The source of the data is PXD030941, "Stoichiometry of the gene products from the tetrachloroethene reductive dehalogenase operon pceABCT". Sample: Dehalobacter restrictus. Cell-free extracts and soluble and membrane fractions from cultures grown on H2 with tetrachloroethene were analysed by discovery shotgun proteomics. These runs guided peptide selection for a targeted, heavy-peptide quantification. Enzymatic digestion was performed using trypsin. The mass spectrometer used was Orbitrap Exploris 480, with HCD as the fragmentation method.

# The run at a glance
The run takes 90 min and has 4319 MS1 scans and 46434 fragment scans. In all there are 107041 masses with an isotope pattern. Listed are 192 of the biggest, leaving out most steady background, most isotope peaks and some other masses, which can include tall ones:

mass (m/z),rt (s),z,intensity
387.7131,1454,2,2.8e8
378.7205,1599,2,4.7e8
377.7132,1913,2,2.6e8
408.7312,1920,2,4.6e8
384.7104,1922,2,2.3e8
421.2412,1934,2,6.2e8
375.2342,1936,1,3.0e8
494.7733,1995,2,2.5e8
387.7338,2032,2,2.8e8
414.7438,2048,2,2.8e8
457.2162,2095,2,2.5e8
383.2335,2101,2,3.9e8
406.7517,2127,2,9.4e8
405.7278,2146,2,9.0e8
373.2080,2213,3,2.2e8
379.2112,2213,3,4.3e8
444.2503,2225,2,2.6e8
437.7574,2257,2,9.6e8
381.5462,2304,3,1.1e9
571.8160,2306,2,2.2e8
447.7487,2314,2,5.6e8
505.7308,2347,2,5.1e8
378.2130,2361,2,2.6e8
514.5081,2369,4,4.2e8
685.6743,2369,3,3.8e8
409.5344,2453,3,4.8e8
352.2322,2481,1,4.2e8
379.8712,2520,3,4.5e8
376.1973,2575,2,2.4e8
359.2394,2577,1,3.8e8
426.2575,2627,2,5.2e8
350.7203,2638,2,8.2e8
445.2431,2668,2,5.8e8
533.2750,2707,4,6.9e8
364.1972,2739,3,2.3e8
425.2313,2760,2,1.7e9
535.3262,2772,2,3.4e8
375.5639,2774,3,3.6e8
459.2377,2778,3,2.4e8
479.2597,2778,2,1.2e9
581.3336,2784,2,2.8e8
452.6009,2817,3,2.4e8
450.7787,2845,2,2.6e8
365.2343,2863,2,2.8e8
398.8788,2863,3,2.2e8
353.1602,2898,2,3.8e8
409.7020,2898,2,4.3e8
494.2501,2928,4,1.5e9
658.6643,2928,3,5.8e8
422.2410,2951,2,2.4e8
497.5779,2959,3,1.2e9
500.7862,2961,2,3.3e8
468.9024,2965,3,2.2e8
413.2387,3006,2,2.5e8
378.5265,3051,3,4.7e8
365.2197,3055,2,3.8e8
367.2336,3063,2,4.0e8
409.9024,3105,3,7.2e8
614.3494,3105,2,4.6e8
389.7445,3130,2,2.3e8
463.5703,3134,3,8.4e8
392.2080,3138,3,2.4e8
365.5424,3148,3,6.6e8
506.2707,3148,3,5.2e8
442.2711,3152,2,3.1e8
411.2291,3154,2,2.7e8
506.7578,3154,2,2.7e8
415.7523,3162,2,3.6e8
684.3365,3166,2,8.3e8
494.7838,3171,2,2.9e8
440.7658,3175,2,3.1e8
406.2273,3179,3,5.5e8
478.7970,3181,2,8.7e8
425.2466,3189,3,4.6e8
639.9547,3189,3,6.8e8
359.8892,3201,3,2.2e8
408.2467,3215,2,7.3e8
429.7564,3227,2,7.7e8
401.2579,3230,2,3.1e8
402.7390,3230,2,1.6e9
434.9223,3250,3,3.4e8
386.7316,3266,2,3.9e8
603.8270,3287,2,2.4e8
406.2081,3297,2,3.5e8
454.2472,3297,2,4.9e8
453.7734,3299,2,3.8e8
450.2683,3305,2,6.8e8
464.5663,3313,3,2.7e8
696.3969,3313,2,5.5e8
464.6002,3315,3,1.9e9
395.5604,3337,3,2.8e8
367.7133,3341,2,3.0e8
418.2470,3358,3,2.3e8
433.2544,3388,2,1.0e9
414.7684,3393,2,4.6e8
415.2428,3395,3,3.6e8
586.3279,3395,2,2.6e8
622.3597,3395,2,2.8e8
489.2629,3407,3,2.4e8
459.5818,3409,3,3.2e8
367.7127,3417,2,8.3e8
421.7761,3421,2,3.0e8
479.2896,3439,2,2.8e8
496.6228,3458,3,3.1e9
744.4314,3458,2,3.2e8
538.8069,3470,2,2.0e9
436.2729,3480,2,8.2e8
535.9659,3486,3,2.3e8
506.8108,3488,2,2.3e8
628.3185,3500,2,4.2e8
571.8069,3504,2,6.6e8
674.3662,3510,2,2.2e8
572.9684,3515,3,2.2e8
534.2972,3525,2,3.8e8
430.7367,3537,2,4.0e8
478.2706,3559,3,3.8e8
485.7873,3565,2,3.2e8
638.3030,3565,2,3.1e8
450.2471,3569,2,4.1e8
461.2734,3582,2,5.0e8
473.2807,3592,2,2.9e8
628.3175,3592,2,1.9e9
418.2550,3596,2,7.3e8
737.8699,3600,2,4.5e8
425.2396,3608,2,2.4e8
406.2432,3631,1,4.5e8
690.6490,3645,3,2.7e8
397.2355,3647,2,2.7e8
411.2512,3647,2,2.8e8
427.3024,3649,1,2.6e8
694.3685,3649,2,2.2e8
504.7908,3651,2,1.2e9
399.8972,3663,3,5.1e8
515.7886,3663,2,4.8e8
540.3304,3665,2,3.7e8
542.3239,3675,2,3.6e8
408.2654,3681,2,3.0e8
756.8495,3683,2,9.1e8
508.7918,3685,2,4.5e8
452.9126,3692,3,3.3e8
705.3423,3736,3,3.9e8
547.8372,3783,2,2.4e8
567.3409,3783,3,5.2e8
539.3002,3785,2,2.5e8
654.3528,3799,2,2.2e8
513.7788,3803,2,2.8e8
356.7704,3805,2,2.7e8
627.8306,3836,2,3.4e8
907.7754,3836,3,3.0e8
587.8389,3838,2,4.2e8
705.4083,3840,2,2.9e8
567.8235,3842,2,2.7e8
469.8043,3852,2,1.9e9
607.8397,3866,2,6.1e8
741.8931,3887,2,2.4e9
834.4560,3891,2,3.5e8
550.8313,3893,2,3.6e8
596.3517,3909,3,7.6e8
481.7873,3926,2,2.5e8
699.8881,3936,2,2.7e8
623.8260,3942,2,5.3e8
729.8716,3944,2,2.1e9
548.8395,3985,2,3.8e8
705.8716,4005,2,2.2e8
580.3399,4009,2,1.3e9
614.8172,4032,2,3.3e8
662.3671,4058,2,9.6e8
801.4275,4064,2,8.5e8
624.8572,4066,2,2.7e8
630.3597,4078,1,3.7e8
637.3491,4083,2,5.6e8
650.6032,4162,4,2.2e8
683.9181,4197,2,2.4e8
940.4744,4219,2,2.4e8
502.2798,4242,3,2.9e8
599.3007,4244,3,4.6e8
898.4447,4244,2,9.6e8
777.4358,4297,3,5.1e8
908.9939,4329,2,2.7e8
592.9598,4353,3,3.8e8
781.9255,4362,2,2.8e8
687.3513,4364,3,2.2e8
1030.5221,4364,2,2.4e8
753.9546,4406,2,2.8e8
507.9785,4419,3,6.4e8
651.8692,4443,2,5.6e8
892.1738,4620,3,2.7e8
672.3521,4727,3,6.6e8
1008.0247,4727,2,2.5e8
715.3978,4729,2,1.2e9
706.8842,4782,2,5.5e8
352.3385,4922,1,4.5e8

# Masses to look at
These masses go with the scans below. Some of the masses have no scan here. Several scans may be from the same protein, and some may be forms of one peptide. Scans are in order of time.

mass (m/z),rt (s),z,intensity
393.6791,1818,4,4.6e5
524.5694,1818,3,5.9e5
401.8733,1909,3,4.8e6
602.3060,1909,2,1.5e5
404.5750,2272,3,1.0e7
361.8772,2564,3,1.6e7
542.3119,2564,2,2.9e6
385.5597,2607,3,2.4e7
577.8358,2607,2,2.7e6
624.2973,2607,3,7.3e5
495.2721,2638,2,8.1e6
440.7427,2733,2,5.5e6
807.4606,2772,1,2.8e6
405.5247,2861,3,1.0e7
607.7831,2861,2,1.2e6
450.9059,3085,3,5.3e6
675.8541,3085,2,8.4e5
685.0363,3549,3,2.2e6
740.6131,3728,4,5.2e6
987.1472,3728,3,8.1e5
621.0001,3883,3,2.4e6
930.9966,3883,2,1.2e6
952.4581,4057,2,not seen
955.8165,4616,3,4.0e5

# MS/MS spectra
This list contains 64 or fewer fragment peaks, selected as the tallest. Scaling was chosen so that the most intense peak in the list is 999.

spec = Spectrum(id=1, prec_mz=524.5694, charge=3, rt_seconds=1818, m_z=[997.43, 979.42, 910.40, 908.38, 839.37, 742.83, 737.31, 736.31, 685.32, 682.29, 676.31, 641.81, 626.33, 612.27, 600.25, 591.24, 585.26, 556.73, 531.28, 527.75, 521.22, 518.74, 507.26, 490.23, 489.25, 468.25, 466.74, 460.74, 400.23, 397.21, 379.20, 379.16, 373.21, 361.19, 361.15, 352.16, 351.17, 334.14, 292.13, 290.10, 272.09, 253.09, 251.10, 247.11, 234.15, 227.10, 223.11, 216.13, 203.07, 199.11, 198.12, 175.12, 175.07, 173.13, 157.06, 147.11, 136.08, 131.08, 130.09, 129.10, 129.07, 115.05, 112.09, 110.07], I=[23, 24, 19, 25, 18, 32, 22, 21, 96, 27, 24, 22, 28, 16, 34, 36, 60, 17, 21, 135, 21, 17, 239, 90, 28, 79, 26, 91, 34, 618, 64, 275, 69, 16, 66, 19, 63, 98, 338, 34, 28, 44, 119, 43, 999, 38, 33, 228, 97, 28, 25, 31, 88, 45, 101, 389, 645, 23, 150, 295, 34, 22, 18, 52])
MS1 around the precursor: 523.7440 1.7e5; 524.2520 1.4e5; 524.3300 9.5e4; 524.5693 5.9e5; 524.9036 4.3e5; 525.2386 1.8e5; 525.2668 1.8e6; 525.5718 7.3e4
Top hit: SDSIDHRDDASPEK (prob. 0.99)
From: Cell shape determination protein CcmA (GQ588_06580, A0A857DHZ3)
Ion assignments:
y1 147.11
y1-H2O 129.10
y1-NH3 130.09
y9^2 527.75
b2 203.07
y12^2 685.32
a2 175.07
y3 373.21
y10^2 585.26
immonium H 110.07
b11-H2O^2 591.24
b3 290.10
b11^2 600.25
y13^2 742.83
b3-H2O 272.09
b8-H2O 908.38
y12-H2O^2 676.31
y11^2 641.81
b9^2 521.22
y5 531.28
immonium R-NH3 112.09
b10^2 556.73
y9-H2O^2 518.74

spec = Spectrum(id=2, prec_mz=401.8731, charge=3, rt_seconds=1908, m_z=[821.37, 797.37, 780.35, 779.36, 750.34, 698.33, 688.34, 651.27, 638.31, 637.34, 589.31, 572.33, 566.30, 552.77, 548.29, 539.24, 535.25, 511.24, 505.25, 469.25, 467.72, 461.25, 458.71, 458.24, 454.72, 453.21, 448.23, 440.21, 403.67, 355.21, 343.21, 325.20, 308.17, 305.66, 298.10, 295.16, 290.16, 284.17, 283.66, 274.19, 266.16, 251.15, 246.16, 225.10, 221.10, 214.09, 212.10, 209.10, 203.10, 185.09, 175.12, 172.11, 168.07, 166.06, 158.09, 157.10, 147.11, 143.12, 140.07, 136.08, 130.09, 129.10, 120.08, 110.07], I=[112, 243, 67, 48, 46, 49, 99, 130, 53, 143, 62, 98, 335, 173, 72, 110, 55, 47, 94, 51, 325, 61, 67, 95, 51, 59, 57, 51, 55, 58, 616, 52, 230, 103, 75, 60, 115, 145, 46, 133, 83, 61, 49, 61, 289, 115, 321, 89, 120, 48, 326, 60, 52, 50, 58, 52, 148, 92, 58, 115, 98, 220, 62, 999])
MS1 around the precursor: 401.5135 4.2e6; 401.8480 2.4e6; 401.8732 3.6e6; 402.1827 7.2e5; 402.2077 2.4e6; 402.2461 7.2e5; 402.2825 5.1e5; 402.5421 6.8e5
Top hit: VGLHC(cam)APNAHK (prob. 0.99)
From: cysteine desulfurase (GQ588_13100, A0A857DJI3)
Ion assignments:
immonium H 110.07
y5 566.30
y8^2 467.72
y7 797.37
internal GLH 308.17
a2 129.10
y10^2 552.77
y1 147.11
y2 284.17
y6 637.34
y1-NH3 130.09
y2-H2O 266.16
y7-NH3 780.35
y3 355.21
b6 638.31
b2 157.10
y4 469.25
y5^2 283.66

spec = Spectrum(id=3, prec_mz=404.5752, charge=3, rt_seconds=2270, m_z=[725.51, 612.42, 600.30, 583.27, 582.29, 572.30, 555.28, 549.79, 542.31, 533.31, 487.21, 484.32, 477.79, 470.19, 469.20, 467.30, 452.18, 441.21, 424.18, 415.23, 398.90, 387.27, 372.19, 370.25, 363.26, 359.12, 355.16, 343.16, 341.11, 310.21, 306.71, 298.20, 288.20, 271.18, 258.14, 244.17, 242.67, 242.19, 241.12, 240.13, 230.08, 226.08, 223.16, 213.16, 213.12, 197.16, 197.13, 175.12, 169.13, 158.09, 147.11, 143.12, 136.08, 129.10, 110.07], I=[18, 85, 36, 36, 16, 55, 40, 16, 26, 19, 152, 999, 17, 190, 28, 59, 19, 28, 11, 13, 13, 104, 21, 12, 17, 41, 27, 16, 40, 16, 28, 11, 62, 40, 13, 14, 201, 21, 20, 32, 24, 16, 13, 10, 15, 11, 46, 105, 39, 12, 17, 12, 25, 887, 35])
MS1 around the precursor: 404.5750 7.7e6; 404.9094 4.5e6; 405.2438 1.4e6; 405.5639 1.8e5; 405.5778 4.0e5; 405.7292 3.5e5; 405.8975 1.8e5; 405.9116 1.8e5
Top hit: KENDIKPVIR (prob. 0.99)
From: Cell shape determination protein CcmA (GQ588_06580, A0A857DHZ3)
Ion assignments:
y4 484.32
y4^2 242.67
b4-NH3 470.19
b4 487.21
y1 175.12
y3 387.27
y5 612.42
y2 288.20
y4-NH3 467.30
a5 572.30
internal PV 197.13
internal END 359.12
internal END-H2O 341.11
y2-NH3 271.18
internal PV-CO 169.13
b5 600.30
b5-NH3 583.27
b2-H2O 240.13
y5^2 306.71
b4-H2O 469.20
b3-NH3 355.16
y9^2 542.31
internal ND 230.08
b3 372.19
internal IK 242.19
b2-NH3 241.12
y9-H2O^2 533.31
y6 725.51
y8^2 477.79
y6^2 363.26
b5-H2O 582.29
internal NDI 343.16
internal PVI 310.21
b2 258.14
precursor-NH3^3 398.90
y3-NH3 370.25
y1-NH3 158.09
y5-NH3^2 298.20
internal VI 213.16

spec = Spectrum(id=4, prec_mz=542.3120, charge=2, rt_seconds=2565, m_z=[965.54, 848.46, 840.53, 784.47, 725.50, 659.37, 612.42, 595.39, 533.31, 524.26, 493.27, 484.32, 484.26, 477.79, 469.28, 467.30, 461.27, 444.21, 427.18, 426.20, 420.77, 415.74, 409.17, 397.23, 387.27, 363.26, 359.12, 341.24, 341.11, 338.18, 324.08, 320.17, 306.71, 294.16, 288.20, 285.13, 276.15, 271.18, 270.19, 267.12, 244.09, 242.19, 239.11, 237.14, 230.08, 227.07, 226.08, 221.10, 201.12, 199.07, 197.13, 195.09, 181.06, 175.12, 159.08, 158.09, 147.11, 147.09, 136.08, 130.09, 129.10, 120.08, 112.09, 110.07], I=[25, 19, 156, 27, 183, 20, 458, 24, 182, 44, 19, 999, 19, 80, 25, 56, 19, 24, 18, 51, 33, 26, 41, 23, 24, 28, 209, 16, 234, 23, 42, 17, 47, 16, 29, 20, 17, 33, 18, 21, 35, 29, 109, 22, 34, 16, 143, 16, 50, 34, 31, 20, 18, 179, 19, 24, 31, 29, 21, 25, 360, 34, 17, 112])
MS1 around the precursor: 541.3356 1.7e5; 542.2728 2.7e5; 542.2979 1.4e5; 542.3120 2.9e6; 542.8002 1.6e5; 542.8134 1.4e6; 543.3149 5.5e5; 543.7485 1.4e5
Relative to scan 3, this peptide measures about 128.09 Da lighter. Recurring here: scan 3's y2, y3, y4, y5, y5^2, y6, y6^2 and y8^2. Moved by the same mass: that scan's b3 to 244.09 (b2 here), b4 to 359.12 (b3 here).
Top hit: ENDIKPVIR (prob. 0.99)
From: Cell shape determination protein CcmA (GQ588_06580, A0A857DHZ3)
Ion assignments:
y4 484.32
y5 612.42
b3-H2O 341.11
b3 359.12
y6 725.50
precursor-H2O^2 533.31
y1 175.12
y7 840.53
b2-H2O 226.08
y8^2 477.79
y4-NH3 467.30
y5^2 306.71
b2 244.09
internal ND 230.08
y7^2 420.77
y2-NH3 271.18
internal PV 197.13
y2 288.20
internal IK 242.19
y6^2 363.26
y8-NH3^2 469.28
y5-NH3 595.39
y3 387.27
y1-NH3 158.09
y2-H2O 270.19
immonium R-NH3 112.09
b2-NH3 227.07

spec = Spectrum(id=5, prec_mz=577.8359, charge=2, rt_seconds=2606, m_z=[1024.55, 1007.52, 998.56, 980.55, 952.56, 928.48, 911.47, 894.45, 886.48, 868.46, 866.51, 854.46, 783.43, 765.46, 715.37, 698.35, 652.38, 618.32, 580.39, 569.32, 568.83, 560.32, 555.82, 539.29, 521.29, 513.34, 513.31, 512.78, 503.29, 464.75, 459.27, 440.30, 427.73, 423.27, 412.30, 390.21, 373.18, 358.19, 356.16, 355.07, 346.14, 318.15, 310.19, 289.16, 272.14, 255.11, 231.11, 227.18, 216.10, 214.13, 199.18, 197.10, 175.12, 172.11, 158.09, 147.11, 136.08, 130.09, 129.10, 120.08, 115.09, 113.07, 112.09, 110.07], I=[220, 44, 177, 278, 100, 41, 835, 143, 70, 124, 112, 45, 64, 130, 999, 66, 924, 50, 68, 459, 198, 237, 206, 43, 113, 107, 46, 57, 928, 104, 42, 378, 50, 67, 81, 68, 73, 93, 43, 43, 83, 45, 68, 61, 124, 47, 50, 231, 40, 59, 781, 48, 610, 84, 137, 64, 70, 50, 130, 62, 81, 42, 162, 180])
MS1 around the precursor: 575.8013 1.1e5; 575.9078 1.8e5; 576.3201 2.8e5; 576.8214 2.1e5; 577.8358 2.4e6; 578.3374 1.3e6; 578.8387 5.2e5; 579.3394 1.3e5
Top hit: IIGRPDITNR (prob. 0.99)
From: cysteine desulfurase (GQ588_13100, A0A857DJI3)
Ion assignments:
y6 715.37
y4 503.29
b6 652.38
y8-NH3 911.47
a2 199.18
y1 175.12
precursor-NH3^2 569.32
b4 440.30
b9 980.55
b2 227.18
y9-NH3 1024.55
precursor-H2O^2 568.83
immonium R-NH3 112.09
y1-NH3 158.09
b7 765.46
y2-NH3 272.14
y9^2 521.29
b8 866.51
y8^2 464.75
a9 952.56
y6^2 358.19
a4 412.30
y3-NH3 373.18
y3 390.21
b4-NH3 423.27
y6-NH3 698.35
y2 289.16
internal GR 214.13
y9-NH3^2 512.78
y7-NH3^2 427.73
y5 618.32
y7-NH3 854.46
internal TN 216.10

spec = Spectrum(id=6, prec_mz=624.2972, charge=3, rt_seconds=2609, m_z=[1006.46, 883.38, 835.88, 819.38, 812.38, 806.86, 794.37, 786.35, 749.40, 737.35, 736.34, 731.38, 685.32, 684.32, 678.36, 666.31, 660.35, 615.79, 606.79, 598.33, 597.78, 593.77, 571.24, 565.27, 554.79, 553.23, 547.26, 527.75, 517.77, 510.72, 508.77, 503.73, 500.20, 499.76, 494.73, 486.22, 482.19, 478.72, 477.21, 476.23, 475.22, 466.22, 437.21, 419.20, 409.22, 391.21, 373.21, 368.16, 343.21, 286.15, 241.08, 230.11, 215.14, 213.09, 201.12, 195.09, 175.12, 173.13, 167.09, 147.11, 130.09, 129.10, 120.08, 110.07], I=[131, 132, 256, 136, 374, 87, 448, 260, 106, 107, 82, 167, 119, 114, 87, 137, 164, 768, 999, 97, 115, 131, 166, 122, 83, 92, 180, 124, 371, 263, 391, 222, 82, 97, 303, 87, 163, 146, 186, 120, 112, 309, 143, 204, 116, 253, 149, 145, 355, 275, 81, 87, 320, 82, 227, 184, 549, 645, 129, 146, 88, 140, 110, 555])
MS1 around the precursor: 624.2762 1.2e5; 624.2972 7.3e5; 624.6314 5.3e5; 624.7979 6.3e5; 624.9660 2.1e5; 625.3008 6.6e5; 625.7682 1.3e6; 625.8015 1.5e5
Compared with scan 1, this peptide measures about 299.18 Da heavier. Shared peaks include that scan's y1, y3, y9^2 and y12^2.
Top hit: SIVSDSIDHRDDASPEK (prob. 0.90)
From: Cell shape determination protein CcmA (GQ588_06580, A0A857DHZ3)
Ion assignments:
a2 173.13
immonium H 110.07
y14^2 786.35
y15^2 835.88
b2 201.12
b10-NH3^2 547.26
y3 373.21
y1 147.11
y1-H2O 129.10
y9^2 527.75
y12^2 685.32
y1-NH3 130.09

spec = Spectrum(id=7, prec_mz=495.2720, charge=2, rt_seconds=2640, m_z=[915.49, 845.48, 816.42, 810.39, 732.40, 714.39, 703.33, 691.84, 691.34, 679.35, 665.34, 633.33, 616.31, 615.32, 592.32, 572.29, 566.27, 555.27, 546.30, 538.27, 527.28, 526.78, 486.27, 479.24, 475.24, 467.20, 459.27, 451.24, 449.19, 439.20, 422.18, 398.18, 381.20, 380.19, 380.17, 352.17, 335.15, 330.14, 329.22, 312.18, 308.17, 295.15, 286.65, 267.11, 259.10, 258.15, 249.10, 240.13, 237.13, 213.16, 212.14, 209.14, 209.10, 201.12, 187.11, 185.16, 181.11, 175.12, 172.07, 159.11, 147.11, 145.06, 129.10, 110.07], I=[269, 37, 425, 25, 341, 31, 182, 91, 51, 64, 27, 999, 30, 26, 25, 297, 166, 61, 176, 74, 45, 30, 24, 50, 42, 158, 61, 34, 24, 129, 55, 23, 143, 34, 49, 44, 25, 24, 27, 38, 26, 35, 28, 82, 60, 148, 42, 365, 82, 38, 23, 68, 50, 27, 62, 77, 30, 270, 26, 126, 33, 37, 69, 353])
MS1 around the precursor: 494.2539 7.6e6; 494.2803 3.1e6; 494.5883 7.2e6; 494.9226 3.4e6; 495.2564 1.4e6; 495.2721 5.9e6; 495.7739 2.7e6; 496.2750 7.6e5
Top hit: GSLVSSGNIR (prob. 0.99)
From: Cell shape determination protein CcmA (GQ588_06580, A0A857DHZ3)
Ion assignments:
y6 633.33
b3-H2O 240.13
y7 732.40
y1 175.12
y9-NH3 915.49
y5 546.30
b3 258.15
internal LV-CO 185.16
y4 459.27
internal SGN 259.10
internal LV 213.16
b2 145.06
y8 845.48
y7-H2O 714.39
y6-NH3 616.31
internal SL 201.12
internal GN 172.07
y6-H2O 615.32
precursor-H2O^2 486.27
Likely interfering peptide: VSGNAHVIMPYHR (3+, m/z 494.25): b2 187.11, y2 312.18, y3 475.24, b6 566.27, y4 572.29, b7 665.34, y5 703.33, y6 816.42

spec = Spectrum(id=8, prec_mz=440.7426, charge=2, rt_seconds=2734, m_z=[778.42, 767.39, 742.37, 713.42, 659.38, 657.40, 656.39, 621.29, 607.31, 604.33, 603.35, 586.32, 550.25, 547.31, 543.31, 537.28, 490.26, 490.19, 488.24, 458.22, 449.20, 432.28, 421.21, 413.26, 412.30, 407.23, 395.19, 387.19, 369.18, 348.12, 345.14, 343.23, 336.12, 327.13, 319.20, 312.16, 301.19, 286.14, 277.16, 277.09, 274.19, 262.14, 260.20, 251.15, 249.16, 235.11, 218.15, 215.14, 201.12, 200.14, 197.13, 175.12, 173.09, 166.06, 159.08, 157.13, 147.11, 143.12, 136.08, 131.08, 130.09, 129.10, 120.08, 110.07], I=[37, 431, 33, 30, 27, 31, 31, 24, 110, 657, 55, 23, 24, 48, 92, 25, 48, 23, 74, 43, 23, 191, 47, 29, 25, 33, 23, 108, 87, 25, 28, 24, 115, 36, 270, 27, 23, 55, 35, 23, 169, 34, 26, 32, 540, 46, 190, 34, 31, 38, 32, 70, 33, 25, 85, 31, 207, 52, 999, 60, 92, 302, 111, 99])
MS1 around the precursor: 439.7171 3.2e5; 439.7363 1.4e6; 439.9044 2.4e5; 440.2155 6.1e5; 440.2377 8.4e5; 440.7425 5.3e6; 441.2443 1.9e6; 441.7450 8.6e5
Top hit: LYGDITAK (prob. 0.99)
From: Cell shape determination protein CcmA (GQ588_06580, A0A857DHZ3)
Ion assignments:
immonium Y 136.08
y6 604.33
a2 249.16
y7 767.39
y1-H2O 129.10
y3 319.20
y1 147.11
y4 432.28
y2 218.15
internal YGD 336.12
internal GDIT 387.19
y1-NH3 130.09
internal GDI 286.14
y5 547.31
a4 421.21
y2-H2O 200.14
b2 277.16
internal IT 215.14
internal TA 173.09
internal IT-H2O 197.13
y2-NH3 201.12
b4 449.20
y3-H2O 301.19
y6-H2O 586.32

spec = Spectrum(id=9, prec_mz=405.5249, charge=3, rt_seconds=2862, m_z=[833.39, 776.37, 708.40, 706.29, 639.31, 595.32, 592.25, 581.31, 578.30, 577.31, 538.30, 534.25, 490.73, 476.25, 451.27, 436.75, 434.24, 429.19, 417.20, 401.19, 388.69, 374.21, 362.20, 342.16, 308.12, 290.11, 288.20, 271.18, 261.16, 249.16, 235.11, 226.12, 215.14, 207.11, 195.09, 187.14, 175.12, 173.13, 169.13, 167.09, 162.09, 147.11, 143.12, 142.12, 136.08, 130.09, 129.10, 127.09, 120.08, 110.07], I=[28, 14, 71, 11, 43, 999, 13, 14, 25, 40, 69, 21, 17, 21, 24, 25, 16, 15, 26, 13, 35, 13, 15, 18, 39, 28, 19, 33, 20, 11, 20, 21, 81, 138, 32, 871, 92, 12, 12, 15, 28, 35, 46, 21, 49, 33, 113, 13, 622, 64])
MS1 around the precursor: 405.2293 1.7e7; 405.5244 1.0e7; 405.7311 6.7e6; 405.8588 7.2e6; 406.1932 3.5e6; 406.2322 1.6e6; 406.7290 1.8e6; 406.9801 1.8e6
Top hit: FSFGHYNTNK (prob. 0.99)
From: cysteine desulfurase (GQ588_13100, A0A857DJI3)
Ion assignments:
immonium F 120.08
a2 207.11
y1-H2O 129.10
immonium H 110.07
immonium Y 136.08
y5 639.31
y6^2 388.69
y1 147.11
y1-NH3 130.09
y7 833.39
y7^2 417.20
y9^2 534.25
y4 476.25
y2 261.16
b2 235.11
internal FGH 342.16
y8^2 490.73
internal SFGH 429.19
y3 362.20
y6 776.37
Likely interfering peptide: TLGSYIR (2+, m/z 405.23): y1 175.12, b2 215.14, y2 288.20, y3 451.27, y4 538.30, y5 595.32, y6 708.40

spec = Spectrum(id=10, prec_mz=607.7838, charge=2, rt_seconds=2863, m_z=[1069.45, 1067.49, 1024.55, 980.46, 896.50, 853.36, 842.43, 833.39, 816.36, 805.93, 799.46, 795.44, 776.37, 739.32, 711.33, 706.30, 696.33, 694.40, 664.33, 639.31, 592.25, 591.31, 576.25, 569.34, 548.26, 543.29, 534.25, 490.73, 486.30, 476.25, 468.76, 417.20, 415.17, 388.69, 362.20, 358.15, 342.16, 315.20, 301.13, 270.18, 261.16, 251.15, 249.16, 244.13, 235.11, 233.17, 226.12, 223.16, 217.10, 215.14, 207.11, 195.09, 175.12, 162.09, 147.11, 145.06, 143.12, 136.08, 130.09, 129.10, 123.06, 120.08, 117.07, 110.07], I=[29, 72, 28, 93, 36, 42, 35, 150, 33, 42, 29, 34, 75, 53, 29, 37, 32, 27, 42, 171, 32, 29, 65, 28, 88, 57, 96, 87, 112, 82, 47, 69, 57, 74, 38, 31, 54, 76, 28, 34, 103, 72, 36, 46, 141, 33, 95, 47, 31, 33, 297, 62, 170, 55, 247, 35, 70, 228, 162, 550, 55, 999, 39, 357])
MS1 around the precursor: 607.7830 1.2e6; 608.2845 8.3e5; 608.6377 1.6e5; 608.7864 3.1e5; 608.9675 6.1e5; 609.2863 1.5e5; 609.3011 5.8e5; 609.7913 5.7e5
The same neutral mass as scan 9, at another charge and at about the same time. The peaks in common include scan 9's y4, y5, y6, y6^2, y7, y7^2, y8^2 and y9^2.
Top hit: FSFGHYNTNK (prob. 0.99)
From: cysteine desulfurase (GQ588_13100, A0A857DJI3)
Ion assignments:
immonium F 120.08
y1-H2O 129.10
immonium H 110.07
a2 207.11
y1 147.11
immonium Y 136.08
y5 639.31
y1-NH3 130.09
y7 833.39
b2 235.11
y2 261.16
y9^2 534.25
y8 980.46
a5 548.26
y8^2 490.73
y4 476.25
y6 776.37
y6^2 388.69
y9 1067.49
y7^2 417.20
b5 576.25
internal GH 195.09
internal HYN 415.17
internal FGH 342.16
b6 739.32
y2-NH3 244.13
b7 853.36
y3 362.20
y7-NH3 816.36
b2-H2O 217.10
internal GHY 358.15
a6 711.33
internal HY 301.13

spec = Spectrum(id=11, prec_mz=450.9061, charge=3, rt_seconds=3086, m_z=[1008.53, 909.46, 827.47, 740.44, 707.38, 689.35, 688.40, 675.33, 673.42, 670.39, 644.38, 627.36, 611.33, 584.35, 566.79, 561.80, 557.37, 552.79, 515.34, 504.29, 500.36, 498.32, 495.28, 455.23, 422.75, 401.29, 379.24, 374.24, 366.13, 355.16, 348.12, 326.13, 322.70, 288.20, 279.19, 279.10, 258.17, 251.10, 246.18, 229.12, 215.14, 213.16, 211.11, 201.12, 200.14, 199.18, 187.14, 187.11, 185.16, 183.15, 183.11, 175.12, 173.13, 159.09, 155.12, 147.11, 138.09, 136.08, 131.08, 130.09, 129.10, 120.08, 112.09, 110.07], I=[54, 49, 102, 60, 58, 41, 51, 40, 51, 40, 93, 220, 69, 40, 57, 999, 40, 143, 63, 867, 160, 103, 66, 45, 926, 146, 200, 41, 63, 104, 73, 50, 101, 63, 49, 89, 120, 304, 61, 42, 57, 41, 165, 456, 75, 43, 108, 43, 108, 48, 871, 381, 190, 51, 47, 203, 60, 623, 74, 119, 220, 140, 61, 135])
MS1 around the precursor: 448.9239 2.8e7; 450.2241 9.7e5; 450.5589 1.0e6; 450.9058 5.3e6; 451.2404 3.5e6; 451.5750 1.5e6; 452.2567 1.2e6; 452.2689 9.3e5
Top hit: EVDYSIEAIRR (prob. 0.99)
From: cysteine desulfurase (GQ588_13100, A0A857DJI3)
Ion assignments:
y9^2 561.80
y7^2 422.75
y8^2 504.29
immonium Y 136.08
a2 201.12
y1 175.12
internal YS 251.10
y5-NH3 627.36
y6^2 379.24
b2-H2O 211.11
y9-H2O^2 552.79
y4^2 258.17
y4-NH3 498.32
y7-NH3 827.47
y5^2 322.70
y5 644.38
internal DY 279.10
internal DYS-H2O 348.12
y10^2 611.33
y8-H2O^2 495.28
y4 515.34
internal DYS 366.13
immonium R-NH3 112.09
y6-NH3 740.44
b3-H2O 326.13
b2 229.12

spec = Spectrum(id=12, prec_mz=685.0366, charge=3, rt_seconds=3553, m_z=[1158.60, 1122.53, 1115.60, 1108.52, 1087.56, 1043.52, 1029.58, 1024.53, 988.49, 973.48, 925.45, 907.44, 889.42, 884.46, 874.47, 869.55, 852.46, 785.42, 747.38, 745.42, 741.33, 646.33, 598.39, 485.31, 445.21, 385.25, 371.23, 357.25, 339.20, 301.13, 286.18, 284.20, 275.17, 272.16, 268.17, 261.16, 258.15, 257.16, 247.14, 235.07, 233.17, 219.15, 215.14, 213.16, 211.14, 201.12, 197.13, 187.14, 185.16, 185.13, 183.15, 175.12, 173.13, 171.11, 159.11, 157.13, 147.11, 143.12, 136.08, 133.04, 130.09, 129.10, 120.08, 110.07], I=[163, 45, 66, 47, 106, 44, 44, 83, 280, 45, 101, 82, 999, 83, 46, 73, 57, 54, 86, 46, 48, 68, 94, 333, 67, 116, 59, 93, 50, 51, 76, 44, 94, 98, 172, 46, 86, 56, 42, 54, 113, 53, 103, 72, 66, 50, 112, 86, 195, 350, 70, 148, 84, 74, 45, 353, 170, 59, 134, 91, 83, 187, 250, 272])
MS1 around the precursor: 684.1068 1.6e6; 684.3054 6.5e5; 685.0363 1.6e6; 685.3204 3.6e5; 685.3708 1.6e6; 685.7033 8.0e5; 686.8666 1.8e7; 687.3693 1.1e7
Top hit: AIVMTHASNVC(cam)GTLLPIQK (prob. 0.99)
From: cysteine desulfurase (GQ588_13100, A0A857DJI3)
Ion assignments:
a2 157.13
b2 185.13
y4 485.31
immonium H 110.07
y1-H2O 129.10
y1 147.11
internal GTLL 385.25
b9 925.45
internal GTL 272.16
y2 275.17
y5 598.39
immonium C(cam) 133.04
y2-NH3 258.15
b10 1024.53
y1-NH3 130.09
b9-H2O 907.44
y8 869.55
y3-NH3 371.23
y2-H2O 257.16
internal PIQ 339.20
y9 1029.58
b3 284.20

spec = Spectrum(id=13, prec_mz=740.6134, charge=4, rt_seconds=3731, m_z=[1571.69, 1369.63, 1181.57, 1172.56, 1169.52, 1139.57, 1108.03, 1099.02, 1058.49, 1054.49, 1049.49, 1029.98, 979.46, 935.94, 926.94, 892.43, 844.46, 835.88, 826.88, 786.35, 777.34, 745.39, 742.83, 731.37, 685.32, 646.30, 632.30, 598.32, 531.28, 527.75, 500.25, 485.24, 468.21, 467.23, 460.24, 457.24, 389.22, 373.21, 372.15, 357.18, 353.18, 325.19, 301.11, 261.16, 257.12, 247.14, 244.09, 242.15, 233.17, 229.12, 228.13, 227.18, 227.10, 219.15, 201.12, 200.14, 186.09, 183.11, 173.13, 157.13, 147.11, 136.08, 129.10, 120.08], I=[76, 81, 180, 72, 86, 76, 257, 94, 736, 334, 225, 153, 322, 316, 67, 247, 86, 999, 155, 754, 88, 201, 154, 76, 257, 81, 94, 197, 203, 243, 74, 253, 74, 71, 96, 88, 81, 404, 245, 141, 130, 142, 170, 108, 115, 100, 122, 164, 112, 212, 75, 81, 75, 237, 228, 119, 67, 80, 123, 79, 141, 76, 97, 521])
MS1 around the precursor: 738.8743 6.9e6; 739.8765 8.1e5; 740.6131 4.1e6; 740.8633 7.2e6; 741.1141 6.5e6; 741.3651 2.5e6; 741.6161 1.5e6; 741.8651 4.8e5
Compared with scan 6, this peptide measures about 1088.55 Da heavier. Recurring here: that scan's y1, y3, y9^2, y12^2, y14^2 and y15^2.
Top hit: IDQGAIFVGTSSIVSDSIDHRDDASPEK (prob. 0.99)
From: Cell shape determination protein CcmA (GQ588_06580, A0A857DHZ3)
Ion assignments:
y15^2 835.88
y14^2 786.35
y20^2 1058.49
immonium F 120.08
y3 373.21
y9 1054.49
y18^2 979.46
y17^2 935.94
y12^2 685.32
y21^2 1108.03
b5 485.24
y16^2 892.43
internal DQGA 372.15
y9^2 527.75
internal FV-CO 219.15
a2 201.12
y20-H2O^2 1049.49
b2 229.12
y5 531.28
b7 745.39
b6 598.32
y22^2 1181.57
internal DQG 301.11
internal GAI 242.15
y15-H2O^2 826.88
y13^2 742.83
y19^2 1029.98
y1 147.11
b3 357.18
internal DQ 244.09
internal QGA 257.12
internal IF-CO 233.17
internal IF 261.16
internal FV 247.14
y1-H2O 129.10
y4 460.24
y21-H2O^2 1099.02
a5 457.24
y14-H2O^2 777.34
y10 1169.52
b8 844.46
y6 646.30
internal GAIF 389.22
y12 1369.63
y14 1571.69
internal PE 227.10
b5-NH3 468.21
y22-H2O^2 1172.56
b5-H2O 467.23
internal QG 186.09
y17-H2O^2 926.94

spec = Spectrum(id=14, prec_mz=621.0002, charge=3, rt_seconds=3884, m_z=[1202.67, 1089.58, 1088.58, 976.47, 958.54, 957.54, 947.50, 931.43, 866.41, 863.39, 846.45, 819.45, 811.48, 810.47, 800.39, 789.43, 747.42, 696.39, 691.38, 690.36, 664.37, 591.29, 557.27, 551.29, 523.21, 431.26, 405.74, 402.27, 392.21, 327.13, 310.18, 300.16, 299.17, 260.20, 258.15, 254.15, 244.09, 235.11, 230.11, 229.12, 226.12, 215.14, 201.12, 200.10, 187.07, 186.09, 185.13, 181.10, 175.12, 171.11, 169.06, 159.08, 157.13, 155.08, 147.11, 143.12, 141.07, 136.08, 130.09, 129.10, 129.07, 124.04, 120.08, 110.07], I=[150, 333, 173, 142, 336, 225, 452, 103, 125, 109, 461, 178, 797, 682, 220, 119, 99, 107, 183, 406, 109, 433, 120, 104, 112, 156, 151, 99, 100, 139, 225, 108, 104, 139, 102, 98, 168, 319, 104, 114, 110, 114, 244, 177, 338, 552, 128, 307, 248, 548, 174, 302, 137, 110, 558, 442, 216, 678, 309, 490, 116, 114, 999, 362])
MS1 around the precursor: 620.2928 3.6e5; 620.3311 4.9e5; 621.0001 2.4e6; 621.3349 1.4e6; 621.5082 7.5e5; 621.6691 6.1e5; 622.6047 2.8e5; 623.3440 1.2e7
Top hit: ANISAATATITGVVC(cam)GNIK (prob. 0.99)
From: Cell shape determination protein CcmA (GQ588_06580, A0A857DHZ3)
Ion assignments:
y1 147.11
b2 186.09
y1-H2O 129.10
y8 846.45
y9 947.50
y5 591.29
y6 690.36
y1-NH3 130.09
b2-NH3 169.06
y4 431.26
y2 260.20
y7 789.43
internal SAA 230.11
b3 299.17
internal TGV 258.15

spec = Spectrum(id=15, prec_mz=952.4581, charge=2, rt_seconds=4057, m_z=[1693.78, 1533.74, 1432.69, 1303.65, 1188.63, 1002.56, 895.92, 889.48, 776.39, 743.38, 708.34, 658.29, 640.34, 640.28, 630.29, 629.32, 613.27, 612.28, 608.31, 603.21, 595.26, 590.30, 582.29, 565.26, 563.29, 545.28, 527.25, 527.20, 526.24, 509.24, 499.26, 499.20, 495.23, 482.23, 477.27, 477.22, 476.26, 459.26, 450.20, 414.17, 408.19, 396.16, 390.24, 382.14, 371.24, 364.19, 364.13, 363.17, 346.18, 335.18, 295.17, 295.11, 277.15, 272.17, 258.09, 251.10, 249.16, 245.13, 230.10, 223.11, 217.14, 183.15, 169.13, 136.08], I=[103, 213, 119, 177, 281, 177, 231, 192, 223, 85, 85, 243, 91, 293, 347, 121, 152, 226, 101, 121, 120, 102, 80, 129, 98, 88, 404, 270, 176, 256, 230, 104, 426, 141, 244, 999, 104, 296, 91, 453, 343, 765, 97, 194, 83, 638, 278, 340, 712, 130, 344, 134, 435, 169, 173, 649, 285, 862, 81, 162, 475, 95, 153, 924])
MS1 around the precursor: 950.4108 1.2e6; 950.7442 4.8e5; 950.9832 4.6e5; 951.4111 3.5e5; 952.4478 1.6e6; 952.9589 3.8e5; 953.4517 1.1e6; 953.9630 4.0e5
Top hit: IPC(cam)TEDGELLFEEVPR (prob. 0.90)
From: cysteine desulfurase (GQ588_13100, A0A857DJI3)
Ion assignments:
y10 1188.63
y15^2 895.92
y6 776.39
y13 1533.74
y7 889.48
y8 1002.56
y11 1303.65
y2 272.17
y5 629.32
y12 1432.69
y14 1693.78
a2 183.15
y12-NH3^2 708.34
y3 371.24

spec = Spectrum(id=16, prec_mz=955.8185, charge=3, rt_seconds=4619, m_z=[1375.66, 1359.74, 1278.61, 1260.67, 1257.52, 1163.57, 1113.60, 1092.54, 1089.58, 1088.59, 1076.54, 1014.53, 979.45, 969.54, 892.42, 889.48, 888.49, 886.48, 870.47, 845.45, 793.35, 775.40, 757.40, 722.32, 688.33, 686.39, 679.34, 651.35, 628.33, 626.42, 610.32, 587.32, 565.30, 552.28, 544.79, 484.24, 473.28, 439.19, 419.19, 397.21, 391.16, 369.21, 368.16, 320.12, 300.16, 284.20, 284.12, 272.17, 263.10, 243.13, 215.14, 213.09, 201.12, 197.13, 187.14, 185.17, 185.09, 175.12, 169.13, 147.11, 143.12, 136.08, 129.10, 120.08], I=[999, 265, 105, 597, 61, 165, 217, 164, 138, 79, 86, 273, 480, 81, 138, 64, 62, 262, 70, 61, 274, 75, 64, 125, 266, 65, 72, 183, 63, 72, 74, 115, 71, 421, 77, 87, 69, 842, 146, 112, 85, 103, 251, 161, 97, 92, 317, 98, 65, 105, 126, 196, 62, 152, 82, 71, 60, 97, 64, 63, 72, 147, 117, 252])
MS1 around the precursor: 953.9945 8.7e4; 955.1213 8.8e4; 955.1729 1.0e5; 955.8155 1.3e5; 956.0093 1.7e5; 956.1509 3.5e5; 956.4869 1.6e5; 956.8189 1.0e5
Top hit: unidentified

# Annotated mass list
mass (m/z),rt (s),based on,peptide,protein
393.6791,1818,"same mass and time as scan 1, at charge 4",SDSIDHRDDASPEK,Cell shape determination protein CcmA (A0A857DHZ3)
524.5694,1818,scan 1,SDSIDHRDDASPEK,Cell shape determination protein CcmA (A0A857DHZ3)
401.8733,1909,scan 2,VGLHC(cam)APNAHK,cysteine desulfurase (A0A857DJI3)
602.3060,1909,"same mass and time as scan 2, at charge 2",VGLHC(cam)APNAHK,cysteine desulfurase (A0A857DJI3)
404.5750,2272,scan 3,KENDIKPVIR,Cell shape determination protein CcmA (A0A857DHZ3)
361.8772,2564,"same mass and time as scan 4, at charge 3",ENDIKPVIR,Cell shape determination protein CcmA (A0A857DHZ3)
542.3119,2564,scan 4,ENDIKPVIR,Cell shape determination protein CcmA (A0A857DHZ3)
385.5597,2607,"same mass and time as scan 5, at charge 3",IIGRPDITNR,cysteine desulfurase (A0A857DJI3)
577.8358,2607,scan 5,IIGRPDITNR,cysteine desulfurase (A0A857DJI3)
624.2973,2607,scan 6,SIVSDSIDHRDDASPEK,Cell shape determination protein CcmA (A0A857DHZ3)
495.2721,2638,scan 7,GSLVSSGNIR,Cell shape determination protein CcmA (A0A857DHZ3)
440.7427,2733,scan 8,LYGDITAK,Cell shape determination protein CcmA (A0A857DHZ3)
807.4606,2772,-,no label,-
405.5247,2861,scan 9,FSFGHYNTNK,cysteine desulfurase (A0A857DJI3)
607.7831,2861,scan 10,FSFGHYNTNK,cysteine desulfurase (A0A857DJI3)
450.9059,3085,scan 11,EVDYSIEAIRR,cysteine desulfurase (A0A857DJI3)
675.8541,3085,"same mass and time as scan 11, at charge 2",EVDYSIEAIRR,cysteine desulfurase (A0A857DJI3)
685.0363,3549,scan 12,AIVMTHASNVC(cam)GTLLPIQK,cysteine desulfurase (A0A857DJI3)
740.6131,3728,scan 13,IDQGAIFVGTSSIVSDSIDHRDDASPEK,Cell shape determination protein CcmA (A0A857DHZ3)
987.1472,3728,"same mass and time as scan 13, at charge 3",IDQGAIFVGTSSIVSDSIDHRDDASPEK,Cell shape determination protein CcmA (A0A857DHZ3)
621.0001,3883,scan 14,ANISAATATITGVVC(cam)GNIK,Cell shape determination protein CcmA (A0A857DHZ3)
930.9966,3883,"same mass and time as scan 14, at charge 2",ANISAATATITGVVC(cam)GNIK,Cell shape determination protein CcmA (A0A857DHZ3)
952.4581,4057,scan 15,IPC(cam)TEDGELLFEEVPR,cysteine desulfurase (A0A857DJI3)
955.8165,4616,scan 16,no label,-

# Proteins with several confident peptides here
- Scans 1, 3, 4, 6, 7, 8, 13 and 14: 8 peptides of Cell shape determination protein CcmA (GQ588_06580, A0A857DHZ3). These scans cover residues 5-14, 33-42, 67-85, 98-105 and 109-136 of its 138 residues.
- Scans 2, 5, 9, 10, 11, 12 and 15: 6 peptides of cysteine desulfurase (GQ588_13100, A0A857DJI3). These scans cover residues 121-136, 144-162, 300-309, 339-349 and 361-381 of its 385 residues.